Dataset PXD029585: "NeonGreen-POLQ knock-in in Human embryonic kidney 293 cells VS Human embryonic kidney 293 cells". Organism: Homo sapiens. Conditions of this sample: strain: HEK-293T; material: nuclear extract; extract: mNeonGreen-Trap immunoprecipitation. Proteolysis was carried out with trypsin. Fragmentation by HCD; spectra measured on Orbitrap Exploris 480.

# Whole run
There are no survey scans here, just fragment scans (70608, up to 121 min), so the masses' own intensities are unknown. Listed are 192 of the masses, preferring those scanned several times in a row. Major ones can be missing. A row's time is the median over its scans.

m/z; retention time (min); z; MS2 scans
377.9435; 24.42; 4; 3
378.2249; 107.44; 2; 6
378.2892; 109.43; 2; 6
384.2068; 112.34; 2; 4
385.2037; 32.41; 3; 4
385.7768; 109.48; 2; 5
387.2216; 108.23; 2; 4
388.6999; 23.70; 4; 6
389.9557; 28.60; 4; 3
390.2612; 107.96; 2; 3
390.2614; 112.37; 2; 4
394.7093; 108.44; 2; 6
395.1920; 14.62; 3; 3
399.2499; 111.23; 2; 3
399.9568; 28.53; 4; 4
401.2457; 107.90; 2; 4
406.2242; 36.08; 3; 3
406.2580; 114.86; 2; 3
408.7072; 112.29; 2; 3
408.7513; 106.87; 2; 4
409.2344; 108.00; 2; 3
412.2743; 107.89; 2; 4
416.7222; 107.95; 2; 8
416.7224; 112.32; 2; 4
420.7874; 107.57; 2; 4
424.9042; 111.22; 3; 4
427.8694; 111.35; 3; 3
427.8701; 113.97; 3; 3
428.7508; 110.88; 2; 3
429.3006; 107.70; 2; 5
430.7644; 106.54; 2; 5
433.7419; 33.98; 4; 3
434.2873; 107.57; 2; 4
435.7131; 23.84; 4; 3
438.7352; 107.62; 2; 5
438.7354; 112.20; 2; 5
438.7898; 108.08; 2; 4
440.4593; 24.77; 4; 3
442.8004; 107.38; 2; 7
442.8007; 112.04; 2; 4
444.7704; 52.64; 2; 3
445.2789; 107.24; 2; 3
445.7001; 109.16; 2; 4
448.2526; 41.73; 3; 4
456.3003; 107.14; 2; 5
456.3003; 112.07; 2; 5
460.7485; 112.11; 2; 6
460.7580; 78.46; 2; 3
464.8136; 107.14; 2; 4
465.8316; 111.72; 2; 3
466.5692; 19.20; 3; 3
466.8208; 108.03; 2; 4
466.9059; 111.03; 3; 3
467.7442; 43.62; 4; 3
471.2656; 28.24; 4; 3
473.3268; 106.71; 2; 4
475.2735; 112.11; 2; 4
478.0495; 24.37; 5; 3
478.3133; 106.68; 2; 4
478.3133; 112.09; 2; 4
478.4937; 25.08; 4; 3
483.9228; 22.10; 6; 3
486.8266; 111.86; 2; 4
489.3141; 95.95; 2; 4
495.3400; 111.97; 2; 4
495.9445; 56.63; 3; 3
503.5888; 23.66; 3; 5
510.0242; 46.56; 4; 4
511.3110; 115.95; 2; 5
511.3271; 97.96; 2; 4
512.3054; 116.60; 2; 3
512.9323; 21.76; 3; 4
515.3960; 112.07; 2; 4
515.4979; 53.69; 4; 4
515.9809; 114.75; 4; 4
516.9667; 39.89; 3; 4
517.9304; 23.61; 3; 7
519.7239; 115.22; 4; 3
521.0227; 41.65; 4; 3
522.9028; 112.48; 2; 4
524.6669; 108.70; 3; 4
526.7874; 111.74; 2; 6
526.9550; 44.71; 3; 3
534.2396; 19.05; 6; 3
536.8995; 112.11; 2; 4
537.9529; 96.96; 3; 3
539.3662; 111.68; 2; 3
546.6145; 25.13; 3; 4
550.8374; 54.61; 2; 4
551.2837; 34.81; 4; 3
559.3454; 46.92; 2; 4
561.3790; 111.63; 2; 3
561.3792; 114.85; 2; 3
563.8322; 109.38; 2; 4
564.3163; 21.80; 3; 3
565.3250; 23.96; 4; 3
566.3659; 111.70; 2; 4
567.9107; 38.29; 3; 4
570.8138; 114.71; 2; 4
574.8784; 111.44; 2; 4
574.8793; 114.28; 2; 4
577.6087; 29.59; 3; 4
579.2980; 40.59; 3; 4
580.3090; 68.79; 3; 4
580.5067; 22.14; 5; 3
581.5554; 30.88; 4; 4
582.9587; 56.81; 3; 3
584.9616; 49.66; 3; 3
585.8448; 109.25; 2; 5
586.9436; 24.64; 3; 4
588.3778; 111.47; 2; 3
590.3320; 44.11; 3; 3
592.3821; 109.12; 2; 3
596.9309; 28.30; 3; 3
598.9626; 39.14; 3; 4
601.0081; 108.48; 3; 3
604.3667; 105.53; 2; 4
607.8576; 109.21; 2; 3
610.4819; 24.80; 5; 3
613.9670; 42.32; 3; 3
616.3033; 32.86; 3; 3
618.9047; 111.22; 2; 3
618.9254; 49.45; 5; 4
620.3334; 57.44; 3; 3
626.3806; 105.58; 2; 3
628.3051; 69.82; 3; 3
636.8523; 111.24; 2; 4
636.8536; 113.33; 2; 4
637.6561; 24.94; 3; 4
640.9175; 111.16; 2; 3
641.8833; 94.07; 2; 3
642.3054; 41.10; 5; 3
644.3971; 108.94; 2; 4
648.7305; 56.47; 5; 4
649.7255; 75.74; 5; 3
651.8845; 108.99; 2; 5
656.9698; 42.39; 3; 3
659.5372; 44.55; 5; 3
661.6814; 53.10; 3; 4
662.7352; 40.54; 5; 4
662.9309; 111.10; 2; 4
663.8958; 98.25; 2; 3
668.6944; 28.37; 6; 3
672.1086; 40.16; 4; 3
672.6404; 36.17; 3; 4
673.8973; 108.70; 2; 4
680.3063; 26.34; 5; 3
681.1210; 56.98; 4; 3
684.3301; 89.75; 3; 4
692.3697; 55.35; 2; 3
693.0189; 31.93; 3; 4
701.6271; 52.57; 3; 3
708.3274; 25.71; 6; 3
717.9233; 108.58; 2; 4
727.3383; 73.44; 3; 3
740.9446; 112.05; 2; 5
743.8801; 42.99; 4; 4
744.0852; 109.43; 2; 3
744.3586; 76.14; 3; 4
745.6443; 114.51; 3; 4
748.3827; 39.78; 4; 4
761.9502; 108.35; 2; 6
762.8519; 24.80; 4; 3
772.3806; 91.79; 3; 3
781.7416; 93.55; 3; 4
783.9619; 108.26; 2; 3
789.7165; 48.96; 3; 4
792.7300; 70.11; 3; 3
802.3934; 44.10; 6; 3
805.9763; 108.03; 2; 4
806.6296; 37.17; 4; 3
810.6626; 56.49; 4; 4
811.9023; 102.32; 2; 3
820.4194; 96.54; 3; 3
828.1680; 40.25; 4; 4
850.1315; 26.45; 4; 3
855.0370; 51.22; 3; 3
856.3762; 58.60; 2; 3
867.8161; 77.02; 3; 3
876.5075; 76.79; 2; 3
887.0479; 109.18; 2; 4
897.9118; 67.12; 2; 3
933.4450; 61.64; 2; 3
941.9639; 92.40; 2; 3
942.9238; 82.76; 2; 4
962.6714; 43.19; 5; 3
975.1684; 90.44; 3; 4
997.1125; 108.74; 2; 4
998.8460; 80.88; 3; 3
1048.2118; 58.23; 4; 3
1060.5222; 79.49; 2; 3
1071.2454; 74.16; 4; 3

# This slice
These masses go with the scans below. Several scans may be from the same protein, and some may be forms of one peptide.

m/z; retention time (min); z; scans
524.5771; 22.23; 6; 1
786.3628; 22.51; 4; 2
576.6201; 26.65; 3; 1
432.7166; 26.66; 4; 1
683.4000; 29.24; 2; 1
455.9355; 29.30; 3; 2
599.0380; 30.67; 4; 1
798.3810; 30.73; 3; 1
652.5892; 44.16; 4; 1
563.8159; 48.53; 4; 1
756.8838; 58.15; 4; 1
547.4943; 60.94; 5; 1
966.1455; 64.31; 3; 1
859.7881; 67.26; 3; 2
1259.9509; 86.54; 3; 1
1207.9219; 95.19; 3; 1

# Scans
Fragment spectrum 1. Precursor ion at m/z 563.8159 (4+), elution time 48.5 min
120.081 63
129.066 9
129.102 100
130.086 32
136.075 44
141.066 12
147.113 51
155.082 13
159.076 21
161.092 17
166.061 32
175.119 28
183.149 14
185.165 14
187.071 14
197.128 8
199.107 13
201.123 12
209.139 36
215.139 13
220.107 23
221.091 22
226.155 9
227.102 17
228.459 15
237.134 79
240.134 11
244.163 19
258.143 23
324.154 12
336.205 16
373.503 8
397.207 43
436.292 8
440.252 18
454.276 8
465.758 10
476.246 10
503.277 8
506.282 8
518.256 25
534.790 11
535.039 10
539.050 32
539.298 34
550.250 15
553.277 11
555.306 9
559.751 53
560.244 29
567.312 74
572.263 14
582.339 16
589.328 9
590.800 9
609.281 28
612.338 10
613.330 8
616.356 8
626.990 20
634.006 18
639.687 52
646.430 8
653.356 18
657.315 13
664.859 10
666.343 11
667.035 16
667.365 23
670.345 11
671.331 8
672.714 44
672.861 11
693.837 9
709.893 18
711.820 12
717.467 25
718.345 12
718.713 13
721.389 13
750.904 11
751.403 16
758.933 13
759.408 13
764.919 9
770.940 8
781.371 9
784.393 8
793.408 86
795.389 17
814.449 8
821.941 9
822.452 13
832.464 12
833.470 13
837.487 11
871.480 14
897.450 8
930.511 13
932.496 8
Interpreted peaks: 147.113: y1; 476.246: y4; 589.328: y5; 539.298: y9++; 639.687: y16+++; 672.714: y17+++; 539.050: y18++++; 237.134: b2; 336.205: b3; 758.933: b13++; 506.282: b13+++; 832.464: b14++; 555.306: b14+++; 129.102: y1-H2O; 130.086: y1-NH3; 258.143: y2-NH3; 209.139: a2; 120.081: imm(F); 136.075: imm(Y)
Possible identities:
1) VHVPARPYRVLNNFISNQK - 90%
From: Proliferation marker protein Ki-67 (MKI67, P46013)

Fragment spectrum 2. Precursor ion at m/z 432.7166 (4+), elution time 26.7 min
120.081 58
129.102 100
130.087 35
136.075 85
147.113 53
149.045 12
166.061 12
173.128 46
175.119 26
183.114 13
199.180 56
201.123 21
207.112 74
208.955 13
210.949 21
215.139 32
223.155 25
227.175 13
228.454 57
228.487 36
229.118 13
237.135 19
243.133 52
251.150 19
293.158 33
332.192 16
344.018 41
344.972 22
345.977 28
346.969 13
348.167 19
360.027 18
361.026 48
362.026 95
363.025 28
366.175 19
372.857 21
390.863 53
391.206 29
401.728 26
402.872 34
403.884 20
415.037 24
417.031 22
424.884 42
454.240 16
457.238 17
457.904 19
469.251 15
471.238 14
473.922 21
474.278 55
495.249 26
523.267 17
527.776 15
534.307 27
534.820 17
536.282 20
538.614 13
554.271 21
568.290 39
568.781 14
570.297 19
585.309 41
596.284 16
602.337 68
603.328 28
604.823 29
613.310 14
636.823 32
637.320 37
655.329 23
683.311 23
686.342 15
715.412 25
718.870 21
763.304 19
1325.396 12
Interpreted peaks: 147.113: y1; 474.278: y4; 602.337: y5; 715.412: y6; 401.728: y7++; 523.267: y9++; 391.206: b3; 554.271: b4; 683.311: b5; 129.102: y1-H2O; 130.087: y1-NH3; 585.309: y5-NH3; 293.158: y5-NH3++; 457.238: y8-H2O++; 207.112: a2; 120.081: imm(F); 136.075: imm(Y)
Possible identities:
1) SFRYENESLQNGRK - 99%
From: Proliferation marker protein Ki-67 (MKI67, P46013)

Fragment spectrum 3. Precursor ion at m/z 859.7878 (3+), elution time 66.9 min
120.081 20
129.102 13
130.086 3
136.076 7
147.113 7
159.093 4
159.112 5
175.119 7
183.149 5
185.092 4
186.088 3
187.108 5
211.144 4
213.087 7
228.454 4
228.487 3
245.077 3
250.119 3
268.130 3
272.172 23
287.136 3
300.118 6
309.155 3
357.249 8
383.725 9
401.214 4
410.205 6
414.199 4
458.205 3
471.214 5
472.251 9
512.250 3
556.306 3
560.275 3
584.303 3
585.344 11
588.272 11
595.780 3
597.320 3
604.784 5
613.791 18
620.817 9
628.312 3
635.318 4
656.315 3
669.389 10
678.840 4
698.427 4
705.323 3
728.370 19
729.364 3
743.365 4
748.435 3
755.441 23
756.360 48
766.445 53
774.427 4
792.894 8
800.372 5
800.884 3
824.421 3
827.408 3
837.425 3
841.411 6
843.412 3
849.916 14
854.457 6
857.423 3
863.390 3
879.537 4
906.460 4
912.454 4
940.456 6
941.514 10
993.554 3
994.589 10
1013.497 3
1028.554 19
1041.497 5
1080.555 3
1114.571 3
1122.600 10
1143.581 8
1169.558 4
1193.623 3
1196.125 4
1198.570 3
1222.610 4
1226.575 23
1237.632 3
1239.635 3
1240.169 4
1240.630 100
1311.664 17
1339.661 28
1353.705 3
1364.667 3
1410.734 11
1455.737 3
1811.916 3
Interpreted peaks: 147.113: y1; 357.249: y3; 669.389: y6; 766.445: y7; 383.725: y7++; 879.537: y8; 993.554: y9; 1122.600: y10; 1237.632: y11; 1196.125: y21++; 1239.635: y22++; 187.108: b2; 854.457: b8; 1080.555: b10; 1193.623: b11; 597.320: b11++; 1455.737: b13; 728.370: b13++; 792.894: b14++; 849.916: b15++; 1811.916: b16; 906.460: b16++; 129.102: y1-H2O; 130.086: y1-NH3; 748.435: y7-H2O; 837.425: b8-NH3; 841.411: b15-NH3++; 159.112: a2; 309.155: internal PPN; 410.205: internal PPNT; 120.081: imm(F)
Possible identities:
1) VSFGGHLRPELFDENLPPNTPLK - 99%
From: Proliferation marker protein Ki-67 (MKI67, P46013)
Likely also present: RESNTPAPSTQGLPDSWGIIAEPR, charge 3, m/z 860.43; its peaks: 175.119: y1; 272.172: y2; 401.214: y3; 472.251: y4; 588.272: b5; 755.441: y7; 756.360: b7; 941.514: y8; 1028.554: y9; 1041.497: b10; 1143.581: y10; 1169.558: b11; 1226.575: b12; 1240.630: y11; 1339.661: b13; 1353.705: y12; 1410.734: y13

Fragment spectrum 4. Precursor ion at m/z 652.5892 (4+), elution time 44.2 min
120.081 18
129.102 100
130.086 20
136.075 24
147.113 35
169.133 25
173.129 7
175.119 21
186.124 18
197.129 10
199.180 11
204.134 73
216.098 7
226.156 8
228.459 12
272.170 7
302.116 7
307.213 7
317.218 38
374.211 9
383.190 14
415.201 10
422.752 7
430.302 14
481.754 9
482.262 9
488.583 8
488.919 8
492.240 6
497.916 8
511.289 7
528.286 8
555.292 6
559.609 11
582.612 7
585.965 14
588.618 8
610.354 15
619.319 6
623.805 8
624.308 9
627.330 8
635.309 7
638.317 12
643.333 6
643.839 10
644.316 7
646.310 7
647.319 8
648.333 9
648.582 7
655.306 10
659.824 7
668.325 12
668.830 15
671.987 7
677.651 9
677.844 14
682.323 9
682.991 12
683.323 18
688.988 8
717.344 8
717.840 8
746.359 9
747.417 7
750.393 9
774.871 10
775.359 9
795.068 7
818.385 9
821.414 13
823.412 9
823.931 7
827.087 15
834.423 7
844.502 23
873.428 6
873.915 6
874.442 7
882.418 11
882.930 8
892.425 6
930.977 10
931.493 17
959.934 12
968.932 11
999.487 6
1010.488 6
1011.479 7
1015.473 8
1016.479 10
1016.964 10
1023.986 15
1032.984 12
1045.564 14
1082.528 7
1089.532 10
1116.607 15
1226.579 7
Interpreted peaks: 147.113: y1; 204.134: y2; 317.218: y3; 430.302: y4; 844.502: y8; 422.752: y8++; 1045.564: y10; 1116.607: y11; 627.330: y12++; 823.412: y16++; 930.977: y18++; 999.487: y19++; 827.087: y24+++; 226.156: b2; 511.289: b5; 610.354: b6; 747.417: b7; 374.211: b7++; 481.754: b9++; 555.292: b10++; 677.844: b13++; 746.359: b14++; 497.916: b14+++; 559.609: b16+++; 882.418: b17++; 588.618: b17+++; 655.306: b19+++; 1032.984: b20++; 688.988: b20+++; 1089.532: b21++; 129.102: y1-H2O; 130.086: y1-NH3; 186.124: y2-H2O; 307.213: b3-H2O; 668.830: b13-H2O++; 873.428: b17-H2O++; 873.915: b17-NH3++; 1023.986: b20-H2O++; 648.333: precursor-NH3++++; 169.133: internal PV-CO; 197.129: internal PV; 216.098: internal SQ; 302.116: internal PCT; 383.190: internal PVGE; 415.201: internal PCTI; 482.262: internal PVGEV; 528.286: internal PCTII; 619.319: internal PVGEVH; 120.081: imm(F); 648.582: precursor-NH3++++ iso1
Possible identities:
1) KPVGEVHSQFSTGHANSPCTIIIGK - 99%
From: Proliferation marker protein Ki-67 (MKI67, P46013)

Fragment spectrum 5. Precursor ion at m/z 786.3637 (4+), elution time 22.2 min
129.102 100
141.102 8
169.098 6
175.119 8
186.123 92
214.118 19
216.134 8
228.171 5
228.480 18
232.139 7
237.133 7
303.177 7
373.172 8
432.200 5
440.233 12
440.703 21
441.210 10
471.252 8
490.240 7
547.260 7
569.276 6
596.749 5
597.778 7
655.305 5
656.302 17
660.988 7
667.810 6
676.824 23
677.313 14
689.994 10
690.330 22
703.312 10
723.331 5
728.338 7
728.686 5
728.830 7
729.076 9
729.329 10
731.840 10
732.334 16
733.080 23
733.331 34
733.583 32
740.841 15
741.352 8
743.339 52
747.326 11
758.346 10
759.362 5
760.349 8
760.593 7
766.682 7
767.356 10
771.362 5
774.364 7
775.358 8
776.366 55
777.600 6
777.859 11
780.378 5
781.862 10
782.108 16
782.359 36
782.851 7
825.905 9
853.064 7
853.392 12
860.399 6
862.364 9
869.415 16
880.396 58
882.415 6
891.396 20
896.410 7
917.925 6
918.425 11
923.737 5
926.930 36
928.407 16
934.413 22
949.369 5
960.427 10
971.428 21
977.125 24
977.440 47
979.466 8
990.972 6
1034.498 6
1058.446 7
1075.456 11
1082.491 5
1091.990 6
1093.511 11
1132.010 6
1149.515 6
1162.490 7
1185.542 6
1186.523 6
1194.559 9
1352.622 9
Interpreted peaks: 175.119: y1; 232.139: y2; 303.177: y3; 440.233: y4; 569.276: y5; 656.302: y6; 743.339: y7; 880.396: y8; 440.703: y8++; 979.466: y9; 490.240: y9++; 1093.511: y10; 547.260: y10++; 1194.559: y11; 597.778: y11++; 1352.622: y13; 676.824: y13++; 740.841: y14++; 776.366: y15++; 825.905: y16++; 869.415: y17++; 926.930: y18++; 990.972: y19++; 660.988: y19+++; 1034.498: y20++; 689.994: y20+++; 1091.990: y21++; 728.338: y21+++; 1149.515: y22++; 766.682: y22+++; 853.064: y25+++; 891.396: y26+++; 934.413: y27+++; 977.125: y28+++; 733.080: y28++++; 214.118: b2; 471.252: b4; 774.364: b7; 960.427: b9; 1075.456: b10; 1162.490: b11; 703.312: b13++; 1082.491: b21++; 1132.010: b22++; 667.810: y13-H2O++; 731.840: y14-H2O++; 732.334: y14-NH3++; 767.356: y15-H2O++; 860.399: y17-H2O++; 917.925: y18-H2O++; 918.425: y18-NH3++; 655.305: b6-H2O; 1058.446: b10-NH3; 186.123: a2; 781.862: precursor-H2O++++; 782.108: precursor-NH3++++; 216.134: internal SK; 228.171: internal VK; 237.133: internal VH; 373.172: internal KED; 690.330: y20+++ iso1; 733.331: y28++++ iso1; 733.583: y28++++ iso2; 782.359: precursor-NH3++++ iso1; 853.392: y25+++ iso1
Possible identities:
1) NVKEDSTADDSKDSVAQGTTNVHSSEHAGR - 99%
From: Proliferation marker protein Ki-67 (MKI67, P46013)

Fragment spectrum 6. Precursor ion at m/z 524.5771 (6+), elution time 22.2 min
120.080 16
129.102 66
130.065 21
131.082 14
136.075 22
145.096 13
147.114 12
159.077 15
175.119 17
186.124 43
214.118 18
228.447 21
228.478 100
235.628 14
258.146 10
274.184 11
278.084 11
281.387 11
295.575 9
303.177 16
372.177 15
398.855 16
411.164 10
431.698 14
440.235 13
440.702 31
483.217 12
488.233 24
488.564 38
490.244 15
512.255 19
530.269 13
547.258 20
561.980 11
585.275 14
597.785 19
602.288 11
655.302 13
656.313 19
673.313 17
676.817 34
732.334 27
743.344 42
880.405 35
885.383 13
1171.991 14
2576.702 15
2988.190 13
Same neutral mass as scan 5, at another charge and at about the same time. The peaks in common include that scan's y6, y7, y8, y8++, y9++, y10++, y11++ and y13++.
Interpreted peaks: 175.119: y1; 303.177: y3; 440.235: y4; 656.313: y6; 743.344: y7; 372.177: y7++; 880.405: y8; 440.702: y8++; 490.244: y9++; 547.258: y10++; 597.785: y11++; 398.855: y11+++; 676.817: y13++; 214.118: b2; 673.313: b6; 431.698: y8-H2O++; 732.334: y14-NH3++; 655.302: b6-H2O; 186.124: a2; 131.082: internal GT-CO; 159.077: internal GT; 258.146: internal KE
Possible identities:
1) NVKEDSTADDSKDSVAQGTTNVHSSEHAGR - 90%
From: Proliferation marker protein Ki-67 (MKI67, P46013)

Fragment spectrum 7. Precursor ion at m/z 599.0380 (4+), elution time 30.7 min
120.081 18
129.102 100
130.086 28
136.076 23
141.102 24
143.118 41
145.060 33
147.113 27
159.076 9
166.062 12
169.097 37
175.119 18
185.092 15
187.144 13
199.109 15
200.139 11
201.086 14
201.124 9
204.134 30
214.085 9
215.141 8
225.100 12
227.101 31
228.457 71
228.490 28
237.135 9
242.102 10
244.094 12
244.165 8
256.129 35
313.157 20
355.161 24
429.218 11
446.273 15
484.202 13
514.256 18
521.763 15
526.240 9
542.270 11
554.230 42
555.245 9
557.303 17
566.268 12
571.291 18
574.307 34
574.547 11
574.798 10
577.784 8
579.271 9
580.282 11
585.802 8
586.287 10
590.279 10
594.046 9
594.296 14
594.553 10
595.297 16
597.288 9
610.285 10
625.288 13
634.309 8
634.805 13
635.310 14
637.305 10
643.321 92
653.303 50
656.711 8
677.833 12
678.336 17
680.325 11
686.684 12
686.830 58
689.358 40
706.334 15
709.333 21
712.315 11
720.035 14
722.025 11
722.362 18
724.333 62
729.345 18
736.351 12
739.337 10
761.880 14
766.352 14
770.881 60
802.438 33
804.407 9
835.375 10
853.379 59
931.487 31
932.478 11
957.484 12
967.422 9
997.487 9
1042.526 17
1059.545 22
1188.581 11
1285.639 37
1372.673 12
Interpreted peaks: 147.113: y1; 204.134: y2; 446.273: y4; 689.358: y6; 802.438: y7; 931.487: y8; 1059.545: y9; 1188.581: y10; 1285.639: y11; 643.321: y11++; 429.218: y11+++; 1372.673: y12; 686.830: y12++; 722.362: y13++; 770.881: y14++; 514.256: y14+++; 145.060: b2; 242.102: b6++; 554.230: b7; 653.303: b8; 724.333: b9; 853.379: b10; 129.102: y1-H2O; 130.086: y1-NH3; 557.303: y5-NH3; 1042.526: y9-NH3; 521.763: y9-NH3++; 585.802: y10-H2O++; 586.287: y10-NH3++; 634.309: y11-H2O++; 634.805: y11-NH3++; 677.833: y12-H2O++; 678.336: y12-NH3++; 761.880: y14-H2O++; 706.334: b9-H2O; 835.375: b10-H2O; 526.240: a7; 141.102: internal PA-CO; 159.076: internal AS; 169.097: internal PA; 185.092: internal SP; 199.109: internal EP-CO; 201.086: internal AE; 227.101: internal EP; 244.094: internal DQ; 256.129: internal PAS; 355.161: internal PEQ; 484.202: internal PEQE; 597.288: internal PEQEL; 610.285: internal PASPEQ; 712.315: internal PEQELD; 635.310: y11-NH3++ iso1
Possible identities:
1) SGGSGHAVAEPASPEQELDQNKGK - 99%
From: Proliferation marker protein Ki-67 (MKI67, P46013)

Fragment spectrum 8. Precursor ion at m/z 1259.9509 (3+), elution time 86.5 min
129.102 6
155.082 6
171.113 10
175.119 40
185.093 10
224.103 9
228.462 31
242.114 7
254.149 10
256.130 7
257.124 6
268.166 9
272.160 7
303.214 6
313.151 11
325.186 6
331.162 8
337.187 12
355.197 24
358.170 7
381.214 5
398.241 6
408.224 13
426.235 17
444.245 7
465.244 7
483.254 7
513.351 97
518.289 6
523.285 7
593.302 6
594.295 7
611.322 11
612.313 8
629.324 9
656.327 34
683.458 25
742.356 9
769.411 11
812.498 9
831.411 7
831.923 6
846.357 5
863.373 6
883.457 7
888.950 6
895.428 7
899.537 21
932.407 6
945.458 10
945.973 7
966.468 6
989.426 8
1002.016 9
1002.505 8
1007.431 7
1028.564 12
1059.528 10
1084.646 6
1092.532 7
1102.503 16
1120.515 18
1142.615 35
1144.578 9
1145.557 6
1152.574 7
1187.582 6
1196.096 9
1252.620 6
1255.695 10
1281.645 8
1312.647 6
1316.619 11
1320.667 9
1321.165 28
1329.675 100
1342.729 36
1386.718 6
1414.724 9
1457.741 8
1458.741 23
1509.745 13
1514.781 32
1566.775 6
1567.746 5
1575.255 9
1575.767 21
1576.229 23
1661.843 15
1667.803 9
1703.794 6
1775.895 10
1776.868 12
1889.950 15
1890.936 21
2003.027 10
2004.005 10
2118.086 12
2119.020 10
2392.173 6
Interpreted peaks: 175.119: y1; 303.214: y2; 513.351: y4; 683.458: y6; 812.498: y7; 899.537: y8; 1028.564: y9; 1142.615: y10; 1255.695: y11; 1342.729: y12; 1457.741: y13; 1514.781: y14; 1661.843: y15; 1775.895: y16; 1889.950: y17; 945.458: y17++; 2003.027: y18; 1002.016: y18++; 1059.528: y19++; 1152.574: y21++; 1196.096: y22++; 1252.620: y23++; 1329.675: y25++; 1414.724: y27++; 1509.745: y29++; 1575.255: y30++; 1667.803: y32++; 171.113: b2; 272.160: b3; 444.245: b5; 629.324: b7; 863.373: b9; 1007.431: b11; 1120.515: b12; 398.241: y7-NH3++; 1187.582: y22-NH3++; 1320.667: y25-H2O++; 1321.165: y25-NH3++; 1566.775: y30-NH3++; 254.149: b3-H2O; 355.197: b4-H2O; 426.235: b5-H2O; 483.254: b6-H2O; 611.322: b7-H2O; 742.356: b8-H2O; 846.357: b9-NH3; 932.407: b10-H2O; 989.426: b11-H2O; 1102.503: b12-H2O; 155.082: internal PG; 257.124: internal AGQ; 268.166: internal GLP; 325.186: internal GLPG; 331.162: internal GTTA; 358.170: internal TAGQ; 1575.767: y30++ iso1
Possible identities:
1) LGTTAGQMCSGLPGLSSVDINNFGDSINESEGIPLKR - 99%
From: Proliferation marker protein Ki-67 (MKI67, P46013)

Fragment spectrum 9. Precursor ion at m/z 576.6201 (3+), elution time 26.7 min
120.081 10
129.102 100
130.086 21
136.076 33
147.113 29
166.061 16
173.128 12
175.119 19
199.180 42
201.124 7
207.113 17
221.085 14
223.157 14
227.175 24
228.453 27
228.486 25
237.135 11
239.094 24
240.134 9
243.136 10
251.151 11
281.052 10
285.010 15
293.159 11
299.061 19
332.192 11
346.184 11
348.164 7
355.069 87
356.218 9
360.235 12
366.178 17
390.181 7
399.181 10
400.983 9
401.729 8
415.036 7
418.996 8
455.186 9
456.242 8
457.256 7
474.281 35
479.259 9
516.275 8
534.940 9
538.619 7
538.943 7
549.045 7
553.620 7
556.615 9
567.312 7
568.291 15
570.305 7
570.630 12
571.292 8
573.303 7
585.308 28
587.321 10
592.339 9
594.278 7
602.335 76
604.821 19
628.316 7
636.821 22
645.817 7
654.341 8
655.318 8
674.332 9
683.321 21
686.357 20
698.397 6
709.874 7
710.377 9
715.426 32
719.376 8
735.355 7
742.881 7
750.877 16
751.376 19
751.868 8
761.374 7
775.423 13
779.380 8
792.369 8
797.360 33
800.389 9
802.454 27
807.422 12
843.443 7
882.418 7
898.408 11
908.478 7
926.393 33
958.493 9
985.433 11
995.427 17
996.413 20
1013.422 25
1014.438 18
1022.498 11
The same neutral mass as scan 2, in a different charge state and at about the same time. The peaks in common include that scan's b5, y1, y4, y5, y6 and y7++.
Interpreted peaks: 147.113: y1; 360.235: y3; 474.281: y4; 602.335: y5; 715.426: y6; 802.454: y7; 401.729: y7++; 683.321: b5; 797.360: b6; 399.181: b6++; 926.393: b7; 1013.422: b8; 129.102: y1-H2O; 130.086: y1-NH3; 457.256: y4-NH3; 585.308: y5-NH3; 293.159: y5-NH3++; 698.397: y6-NH3; 390.181: b6-H2O++; 455.186: b7-NH3++; 995.427: b8-H2O; 996.413: b8-NH3; 207.113: a2; 655.318: a5; 898.408: a7; 985.433: a8; 120.081: imm(F); 136.076: imm(Y)
Possible identities:
1) SFRYENESLQNGRK - 99%
From: Proliferation marker protein Ki-67 (MKI67, P46013)

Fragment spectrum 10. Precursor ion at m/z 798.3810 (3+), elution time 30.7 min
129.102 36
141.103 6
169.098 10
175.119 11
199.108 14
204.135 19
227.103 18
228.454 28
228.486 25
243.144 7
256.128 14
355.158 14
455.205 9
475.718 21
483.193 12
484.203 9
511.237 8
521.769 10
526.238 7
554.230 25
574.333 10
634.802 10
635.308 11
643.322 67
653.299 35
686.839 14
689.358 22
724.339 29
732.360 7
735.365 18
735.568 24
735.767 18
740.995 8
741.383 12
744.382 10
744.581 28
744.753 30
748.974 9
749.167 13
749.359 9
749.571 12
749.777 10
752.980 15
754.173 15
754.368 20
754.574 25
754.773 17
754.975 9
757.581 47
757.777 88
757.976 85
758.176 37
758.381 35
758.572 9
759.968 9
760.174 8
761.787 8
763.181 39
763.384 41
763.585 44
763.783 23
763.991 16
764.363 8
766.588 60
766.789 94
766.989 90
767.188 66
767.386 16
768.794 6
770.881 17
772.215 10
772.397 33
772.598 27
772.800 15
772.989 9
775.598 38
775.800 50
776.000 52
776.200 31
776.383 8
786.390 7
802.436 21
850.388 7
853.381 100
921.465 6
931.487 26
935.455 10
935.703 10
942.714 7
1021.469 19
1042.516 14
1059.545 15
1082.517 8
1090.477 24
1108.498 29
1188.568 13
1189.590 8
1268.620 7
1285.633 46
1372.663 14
The same neutral mass as scan 7, at another charge and at about the same time. Shared peaks include scan 7's y8, y9, y10, y11, y11++, y12, y12++ and y14++.
Interpreted peaks: 204.135: y2; 574.333: y5; 689.358: y6; 802.436: y7; 931.487: y8; 1059.545: y9; 1188.568: y10; 1285.633: y11; 643.322: y11++; 1372.663: y12; 686.839: y12++; 770.881: y14++; 483.193: b6; 554.230: b7; 653.299: b8; 724.339: b9; 853.381: b10; 475.718: b11++; 1021.469: b12; 511.237: b12++; 1108.498: b13; 129.102: y1-H2O; 1042.516: y9-NH3; 521.769: y9-NH3++; 1268.620: y11-NH3; 634.802: y11-NH3++; 1090.477: b13-H2O; 526.238: a7; 256.128: internal PAS; 355.158: internal PEQ; 484.203: internal PEQE; 635.308: y11-NH3++ iso1
Possible identities:
1) SGGSGHAVAEPASPEQELDQNKGK - 99%
From: Proliferation marker protein Ki-67 (MKI67, P46013)

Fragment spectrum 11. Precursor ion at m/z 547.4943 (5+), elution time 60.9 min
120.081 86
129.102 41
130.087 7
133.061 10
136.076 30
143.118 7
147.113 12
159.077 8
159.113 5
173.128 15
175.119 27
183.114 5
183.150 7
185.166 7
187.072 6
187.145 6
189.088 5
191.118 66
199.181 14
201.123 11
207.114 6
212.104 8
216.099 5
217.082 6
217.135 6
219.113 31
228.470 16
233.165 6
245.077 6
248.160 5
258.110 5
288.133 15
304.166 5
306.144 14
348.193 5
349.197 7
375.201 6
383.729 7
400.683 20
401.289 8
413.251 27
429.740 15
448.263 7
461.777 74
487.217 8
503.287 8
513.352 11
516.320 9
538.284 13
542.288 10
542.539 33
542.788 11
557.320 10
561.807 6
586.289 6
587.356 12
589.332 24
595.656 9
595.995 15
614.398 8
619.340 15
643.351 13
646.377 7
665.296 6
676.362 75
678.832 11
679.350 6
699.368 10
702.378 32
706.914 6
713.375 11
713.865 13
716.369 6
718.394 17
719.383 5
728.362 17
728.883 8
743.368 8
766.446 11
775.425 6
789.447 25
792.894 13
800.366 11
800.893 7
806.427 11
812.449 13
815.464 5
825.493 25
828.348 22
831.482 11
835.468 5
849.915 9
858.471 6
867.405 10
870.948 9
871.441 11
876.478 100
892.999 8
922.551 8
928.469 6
Compared with scan 3, the neutral mass is about 156.09 Da heavier. Shared peaks include that scan's b14++ and b15++. Shifted by that mass, divided by the ion's charge: scan 3's y3 to 513.352 (y4 here), y6 to 825.493 (y7 here), y7 to 922.551 (y8 here), y7++ to 461.777 (y8++ here).
Interpreted peaks: 175.119: y1; 513.352: y4; 614.398: y5; 825.493: y7; 413.251: y7++; 922.551: y8; 461.777: y8++; 792.894: b14++; 849.915: b15++; 159.113: a2; 120.081: imm(F)
Possible identities:
1) VSFGGHLRPELFDENLPPNTPLKR - 90%
From: Proliferation marker protein Ki-67 (MKI67, P46013)

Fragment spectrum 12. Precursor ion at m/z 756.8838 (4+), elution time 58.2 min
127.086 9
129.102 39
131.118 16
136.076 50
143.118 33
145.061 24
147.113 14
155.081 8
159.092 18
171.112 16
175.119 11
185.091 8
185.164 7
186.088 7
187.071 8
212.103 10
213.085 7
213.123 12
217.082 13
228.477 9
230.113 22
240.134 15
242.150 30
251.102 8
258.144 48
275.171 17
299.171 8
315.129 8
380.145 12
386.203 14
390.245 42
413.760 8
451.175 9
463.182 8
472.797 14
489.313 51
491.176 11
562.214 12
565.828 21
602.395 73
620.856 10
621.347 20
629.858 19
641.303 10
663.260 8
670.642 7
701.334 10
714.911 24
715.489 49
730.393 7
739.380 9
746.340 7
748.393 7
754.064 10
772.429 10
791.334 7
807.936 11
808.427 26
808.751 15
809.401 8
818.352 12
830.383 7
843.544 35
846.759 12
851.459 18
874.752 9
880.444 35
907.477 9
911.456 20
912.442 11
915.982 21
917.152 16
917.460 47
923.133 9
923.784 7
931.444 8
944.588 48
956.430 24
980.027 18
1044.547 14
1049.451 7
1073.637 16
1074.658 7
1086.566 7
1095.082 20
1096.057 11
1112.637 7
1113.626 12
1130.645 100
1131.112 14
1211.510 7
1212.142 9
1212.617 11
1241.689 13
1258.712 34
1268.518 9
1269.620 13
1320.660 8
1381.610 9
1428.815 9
Interpreted peaks: 147.113: y1; 390.245: y3; 489.313: y4; 602.395: y5; 843.544: y7; 944.588: y8; 472.797: y8++; 1073.637: y9; 1130.645: y10; 565.828: y10++; 1258.712: y11; 629.858: y11++; 1428.815: y13; 714.911: y13++; 772.429: y14++; 807.936: y15++; 851.459: y16++; 915.982: y17++; 980.027: y18++; 1044.547: y19++; 1095.082: y20++; 754.064: y21+++; 846.759: y23+++; 880.444: y24+++; 923.133: y25+++; 145.061: b2; 258.144: b3; 386.203: b4; 129.102: y1-H2O; 413.760: y7-NH3++; 1112.637: y10-H2O; 1113.626: y10-NH3; 1241.689: y11-NH3; 620.856: y11-H2O++; 621.347: y11-NH3++; 907.477: y17-NH3++; 1086.566: y20-NH3++; 240.134: b3-H2O; 1049.451: b10-NH3; 143.118: internal GL-CO; 171.112: internal GL; 186.088: internal QG; 187.071: internal AD; 212.103: internal QT-H2O; 217.082: internal TD; 230.113: internal QT; 242.150: internal LQ; 299.171: internal GLQ; 315.129: internal QGE; 380.145: internal TDY; 136.076: imm(Y)
Possible identities:
1) SGLQTDYATEKESADGLQGETQLLVSRK - 99%
From: Proliferation marker protein Ki-67 (MKI67, P46013)

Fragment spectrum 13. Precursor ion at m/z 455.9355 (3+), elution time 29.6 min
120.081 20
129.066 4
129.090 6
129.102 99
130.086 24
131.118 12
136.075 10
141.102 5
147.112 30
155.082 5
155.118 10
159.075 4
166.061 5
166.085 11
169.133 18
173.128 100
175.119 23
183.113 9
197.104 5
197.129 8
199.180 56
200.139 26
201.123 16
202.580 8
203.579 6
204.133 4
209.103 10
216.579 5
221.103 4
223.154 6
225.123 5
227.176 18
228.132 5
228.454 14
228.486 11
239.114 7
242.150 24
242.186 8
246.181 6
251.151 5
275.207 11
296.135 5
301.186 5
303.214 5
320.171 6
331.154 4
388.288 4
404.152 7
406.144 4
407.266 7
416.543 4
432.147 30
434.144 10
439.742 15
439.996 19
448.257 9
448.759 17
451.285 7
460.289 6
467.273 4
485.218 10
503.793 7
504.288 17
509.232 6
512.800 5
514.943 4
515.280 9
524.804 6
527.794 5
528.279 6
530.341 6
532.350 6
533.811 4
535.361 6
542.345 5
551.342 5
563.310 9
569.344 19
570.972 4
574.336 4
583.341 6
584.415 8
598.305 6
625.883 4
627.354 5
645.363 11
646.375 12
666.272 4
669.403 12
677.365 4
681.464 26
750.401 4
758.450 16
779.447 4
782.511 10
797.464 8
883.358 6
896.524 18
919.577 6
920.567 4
Interpreted peaks: 147.112: y1; 275.207: y2; 388.288: y3; 584.415: y5; 681.464: y6; 782.511: y7; 919.577: y8; 460.289: y8++; 533.811: y9++; 583.341: y10++; 201.123: b2; 129.102: y1-H2O; 130.086: y1-NH3; 451.285: y8-H2O++; 524.804: y9-H2O++; 551.342: y10-CH4SO++; 574.336: y10-H2O++; 183.113: b2-H2O; 173.128: a2; 407.266: internal PPVL; 485.218: internal VM(ox)HT; 535.361: internal PPVLK
Possible identities:
1) SLVM(ox)HTPPVLKK - 99%
From: Proliferation marker protein Ki-67 (MKI67, P46013)

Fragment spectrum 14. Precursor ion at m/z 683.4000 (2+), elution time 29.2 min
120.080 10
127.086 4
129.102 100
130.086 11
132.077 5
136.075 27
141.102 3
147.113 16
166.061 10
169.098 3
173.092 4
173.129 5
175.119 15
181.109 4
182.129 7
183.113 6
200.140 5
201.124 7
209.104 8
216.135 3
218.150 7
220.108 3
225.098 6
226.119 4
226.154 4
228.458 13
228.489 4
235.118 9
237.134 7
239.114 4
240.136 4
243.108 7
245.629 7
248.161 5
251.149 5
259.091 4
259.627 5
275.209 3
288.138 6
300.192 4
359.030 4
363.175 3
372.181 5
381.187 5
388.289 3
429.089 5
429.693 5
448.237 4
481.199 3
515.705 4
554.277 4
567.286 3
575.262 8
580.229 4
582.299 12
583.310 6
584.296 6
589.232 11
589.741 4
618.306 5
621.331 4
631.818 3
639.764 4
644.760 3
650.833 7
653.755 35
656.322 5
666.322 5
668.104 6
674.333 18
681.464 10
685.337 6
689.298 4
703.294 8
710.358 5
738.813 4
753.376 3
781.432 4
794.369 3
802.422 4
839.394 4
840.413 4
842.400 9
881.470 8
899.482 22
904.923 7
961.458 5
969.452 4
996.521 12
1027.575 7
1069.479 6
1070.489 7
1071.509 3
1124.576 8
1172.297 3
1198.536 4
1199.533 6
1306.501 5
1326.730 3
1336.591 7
The same neutral mass as scan 13, at another charge and at about the same time. Recurring here: scan 13's b2, y1, y2, y3 and y6.
Interpreted peaks: 147.113: y1; 275.209: y2; 388.289: y3; 681.464: y6; 201.124: b2; 300.192: b3; 584.296: b5; 685.337: b6; 129.102: y1-H2O; 130.086: y1-NH3; 183.113: b2-H2O; 173.129: a2
Possible identities:
1) SLVM(ox)HTPPVLKK - 90%
From: Proliferation marker protein Ki-67 (MKI67, P46013)
Likely also present: HAATHGPADCSEEVAEVKPKPETEAK, charge 4, m/z 683.58; its peaks: 209.104: b2; 218.150: y2; 381.187: b4; 448.237: y4; 674.333: y6; 899.482: y8; 1027.575: y9; 1326.730: y12

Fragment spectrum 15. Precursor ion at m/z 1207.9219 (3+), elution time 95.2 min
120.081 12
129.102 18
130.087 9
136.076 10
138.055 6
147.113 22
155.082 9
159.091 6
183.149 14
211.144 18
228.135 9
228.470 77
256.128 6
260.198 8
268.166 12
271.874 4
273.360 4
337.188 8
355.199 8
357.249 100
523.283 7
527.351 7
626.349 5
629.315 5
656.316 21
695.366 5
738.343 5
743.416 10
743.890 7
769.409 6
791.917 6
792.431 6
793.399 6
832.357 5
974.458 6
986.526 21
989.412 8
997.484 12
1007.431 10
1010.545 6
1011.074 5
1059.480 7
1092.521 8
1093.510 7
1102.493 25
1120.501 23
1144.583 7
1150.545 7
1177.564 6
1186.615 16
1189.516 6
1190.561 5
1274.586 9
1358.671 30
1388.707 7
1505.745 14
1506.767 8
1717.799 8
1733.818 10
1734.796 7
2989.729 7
Compared with scan 8, the neutral mass is about 156.09 Da lighter. Recurring here: that scan's b7, b11 and b12. Moved by the same mass: that scan's y10 to 986.526 (y9 here), y14 to 1358.671 (y13 here), y15 to 1505.745 (y14 here).
Interpreted peaks: 147.113: y1; 260.198: y2; 357.249: y3; 527.351: y5; 743.416: y7; 986.526: y9; 1186.615: y11; 1358.671: y13; 1505.745: y14; 1733.818: y16; 629.315: b7; 1007.431: b11; 1120.501: b12; 1274.586: b14; 129.102: y1-H2O; 130.087: y1-NH3; 1717.799: y34-NH3++; 355.199: b4-H2O; 989.412: b11-H2O; 1102.493: b12-H2O; 155.082: internal PG; 183.149: internal LP-CO; 211.144: internal LP; 228.135: internal IN; 268.166: internal GLP; 120.081: imm(F)
Possible identities:
1) LGTTAGQMCSGLPGLSSVDINNFGDSINESEGIPLK - 90%
From: Proliferation marker protein Ki-67 (MKI67, P46013)

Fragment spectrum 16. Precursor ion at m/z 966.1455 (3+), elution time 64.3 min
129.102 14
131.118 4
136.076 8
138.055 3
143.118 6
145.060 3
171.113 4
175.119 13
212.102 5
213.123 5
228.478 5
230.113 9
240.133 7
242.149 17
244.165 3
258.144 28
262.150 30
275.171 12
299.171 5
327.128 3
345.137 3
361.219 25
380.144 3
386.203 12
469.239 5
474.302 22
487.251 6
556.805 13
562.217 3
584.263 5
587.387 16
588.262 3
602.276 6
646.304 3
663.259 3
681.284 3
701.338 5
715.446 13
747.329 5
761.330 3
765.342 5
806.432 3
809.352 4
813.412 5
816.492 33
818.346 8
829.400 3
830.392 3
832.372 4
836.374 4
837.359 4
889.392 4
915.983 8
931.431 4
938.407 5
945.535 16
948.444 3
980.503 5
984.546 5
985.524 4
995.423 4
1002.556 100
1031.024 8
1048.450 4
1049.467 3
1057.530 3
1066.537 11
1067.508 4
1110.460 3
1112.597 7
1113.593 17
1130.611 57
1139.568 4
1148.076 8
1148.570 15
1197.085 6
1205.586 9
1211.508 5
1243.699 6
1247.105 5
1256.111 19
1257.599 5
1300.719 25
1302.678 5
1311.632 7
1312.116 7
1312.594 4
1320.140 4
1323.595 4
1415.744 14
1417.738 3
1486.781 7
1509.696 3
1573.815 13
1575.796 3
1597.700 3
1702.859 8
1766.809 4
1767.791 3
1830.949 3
Compared with scan 12, the neutral mass is about 128.09 Da lighter. Shared peaks include that scan's b2, b3 and b4. Moved by the same mass: scan 12's y3 to 262.150 (y2 here), y4 to 361.219 (y3 here), y5 to 474.302 (y4 here), y7 to 715.446 (y6 here), y8 to 816.492 (y7 here).
Interpreted peaks: 175.119: y1; 262.150: y2; 361.219: y3; 474.302: y4; 587.387: y5; 715.446: y6; 816.492: y7; 945.535: y8; 1002.556: y9; 1130.611: y10; 1243.699: y11; 1300.719: y12; 1415.744: y13; 1486.781: y14; 1573.815: y15; 1702.859: y16; 1830.949: y17; 915.983: y17++; 980.503: y18++; 1031.024: y19++; 1066.537: y20++; 1148.076: y21++; 1205.586: y22++; 1256.111: y23++; 1320.140: y24++; 145.060: b2; 258.144: b3; 386.203: b4; 487.251: b5; 602.276: b6; 765.342: b7; 836.374: b8; 1323.595: b12; 1766.809: b17; 984.546: y9-H2O; 985.524: y9-NH3; 1112.597: y10-H2O; 1113.593: y10-NH3; 556.805: y10-H2O++; 1057.530: y20-H2O++; 1139.568: y21-NH3++; 1197.085: y22-NH3++; 1247.105: y23-H2O++; 1311.632: y24-NH3++; 240.133: b3-H2O; 469.239: b5-H2O; 584.263: b6-H2O; 747.329: b7-H2O; 1048.450: b10-H2O; 143.118: internal GL-CO; 171.113: internal GL; 212.102: internal QT-H2O; 230.113: internal QT; 242.149: internal LQ; 299.171: internal GLQ; 327.128: internal QTD-H2O; 345.137: internal QTD; 380.144: internal TDY; 136.076: imm(Y); 1148.570: y21++ iso1
Possible identities:
1) SGLQTDYATEKESADGLQGETQLLVSR - 99%
From: Proliferation marker protein Ki-67 (MKI67, P46013)

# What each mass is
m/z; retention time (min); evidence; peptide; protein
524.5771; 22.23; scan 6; NVKEDSTADDSKDSVAQGTTNVHSSEHAGR; MKI67
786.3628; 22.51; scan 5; NVKEDSTADDSKDSVAQGTTNVHSSEHAGR; MKI67
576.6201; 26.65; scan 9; SFRYENESLQNGRK; MKI67
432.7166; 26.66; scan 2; SFRYENESLQNGRK; MKI67
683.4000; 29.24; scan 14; SLVM(ox)HTPPVLKK; MKI67
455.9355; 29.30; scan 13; SLVM(ox)HTPPVLKK; MKI67
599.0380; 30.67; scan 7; SGGSGHAVAEPASPEQELDQNKGK; MKI67
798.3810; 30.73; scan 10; SGGSGHAVAEPASPEQELDQNKGK; MKI67
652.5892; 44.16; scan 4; KPVGEVHSQFSTGHANSPCTIIIGK; MKI67
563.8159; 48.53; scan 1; VHVPARPYRVLNNFISNQK; MKI67
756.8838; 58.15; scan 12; SGLQTDYATEKESADGLQGETQLLVSRK; MKI67
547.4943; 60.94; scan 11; VSFGGHLRPELFDENLPPNTPLKR; MKI67
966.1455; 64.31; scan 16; SGLQTDYATEKESADGLQGETQLLVSR; MKI67
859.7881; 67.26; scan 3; VSFGGHLRPELFDENLPPNTPLK; MKI67
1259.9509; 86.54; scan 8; LGTTAGQMCSGLPGLSSVDINNFGDSINESEGIPLKR; MKI67
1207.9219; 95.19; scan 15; LGTTAGQMCSGLPGLSSVDINNFGDSINESEGIPLK; MKI67

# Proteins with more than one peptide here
- Scans 1, 2, 3, 4, 5, 6, 7, 8, 9, 10, 11, 12, 13, 14, 15 and 16: 12 peptides of Proliferation marker protein Ki-67 (MKI67, P46013). These scans cover residues 94-107, 161-190, 264-291, 296-319, 467-503, 506-529, 538-549, 697-721 and 727-745 of its 3256 residues.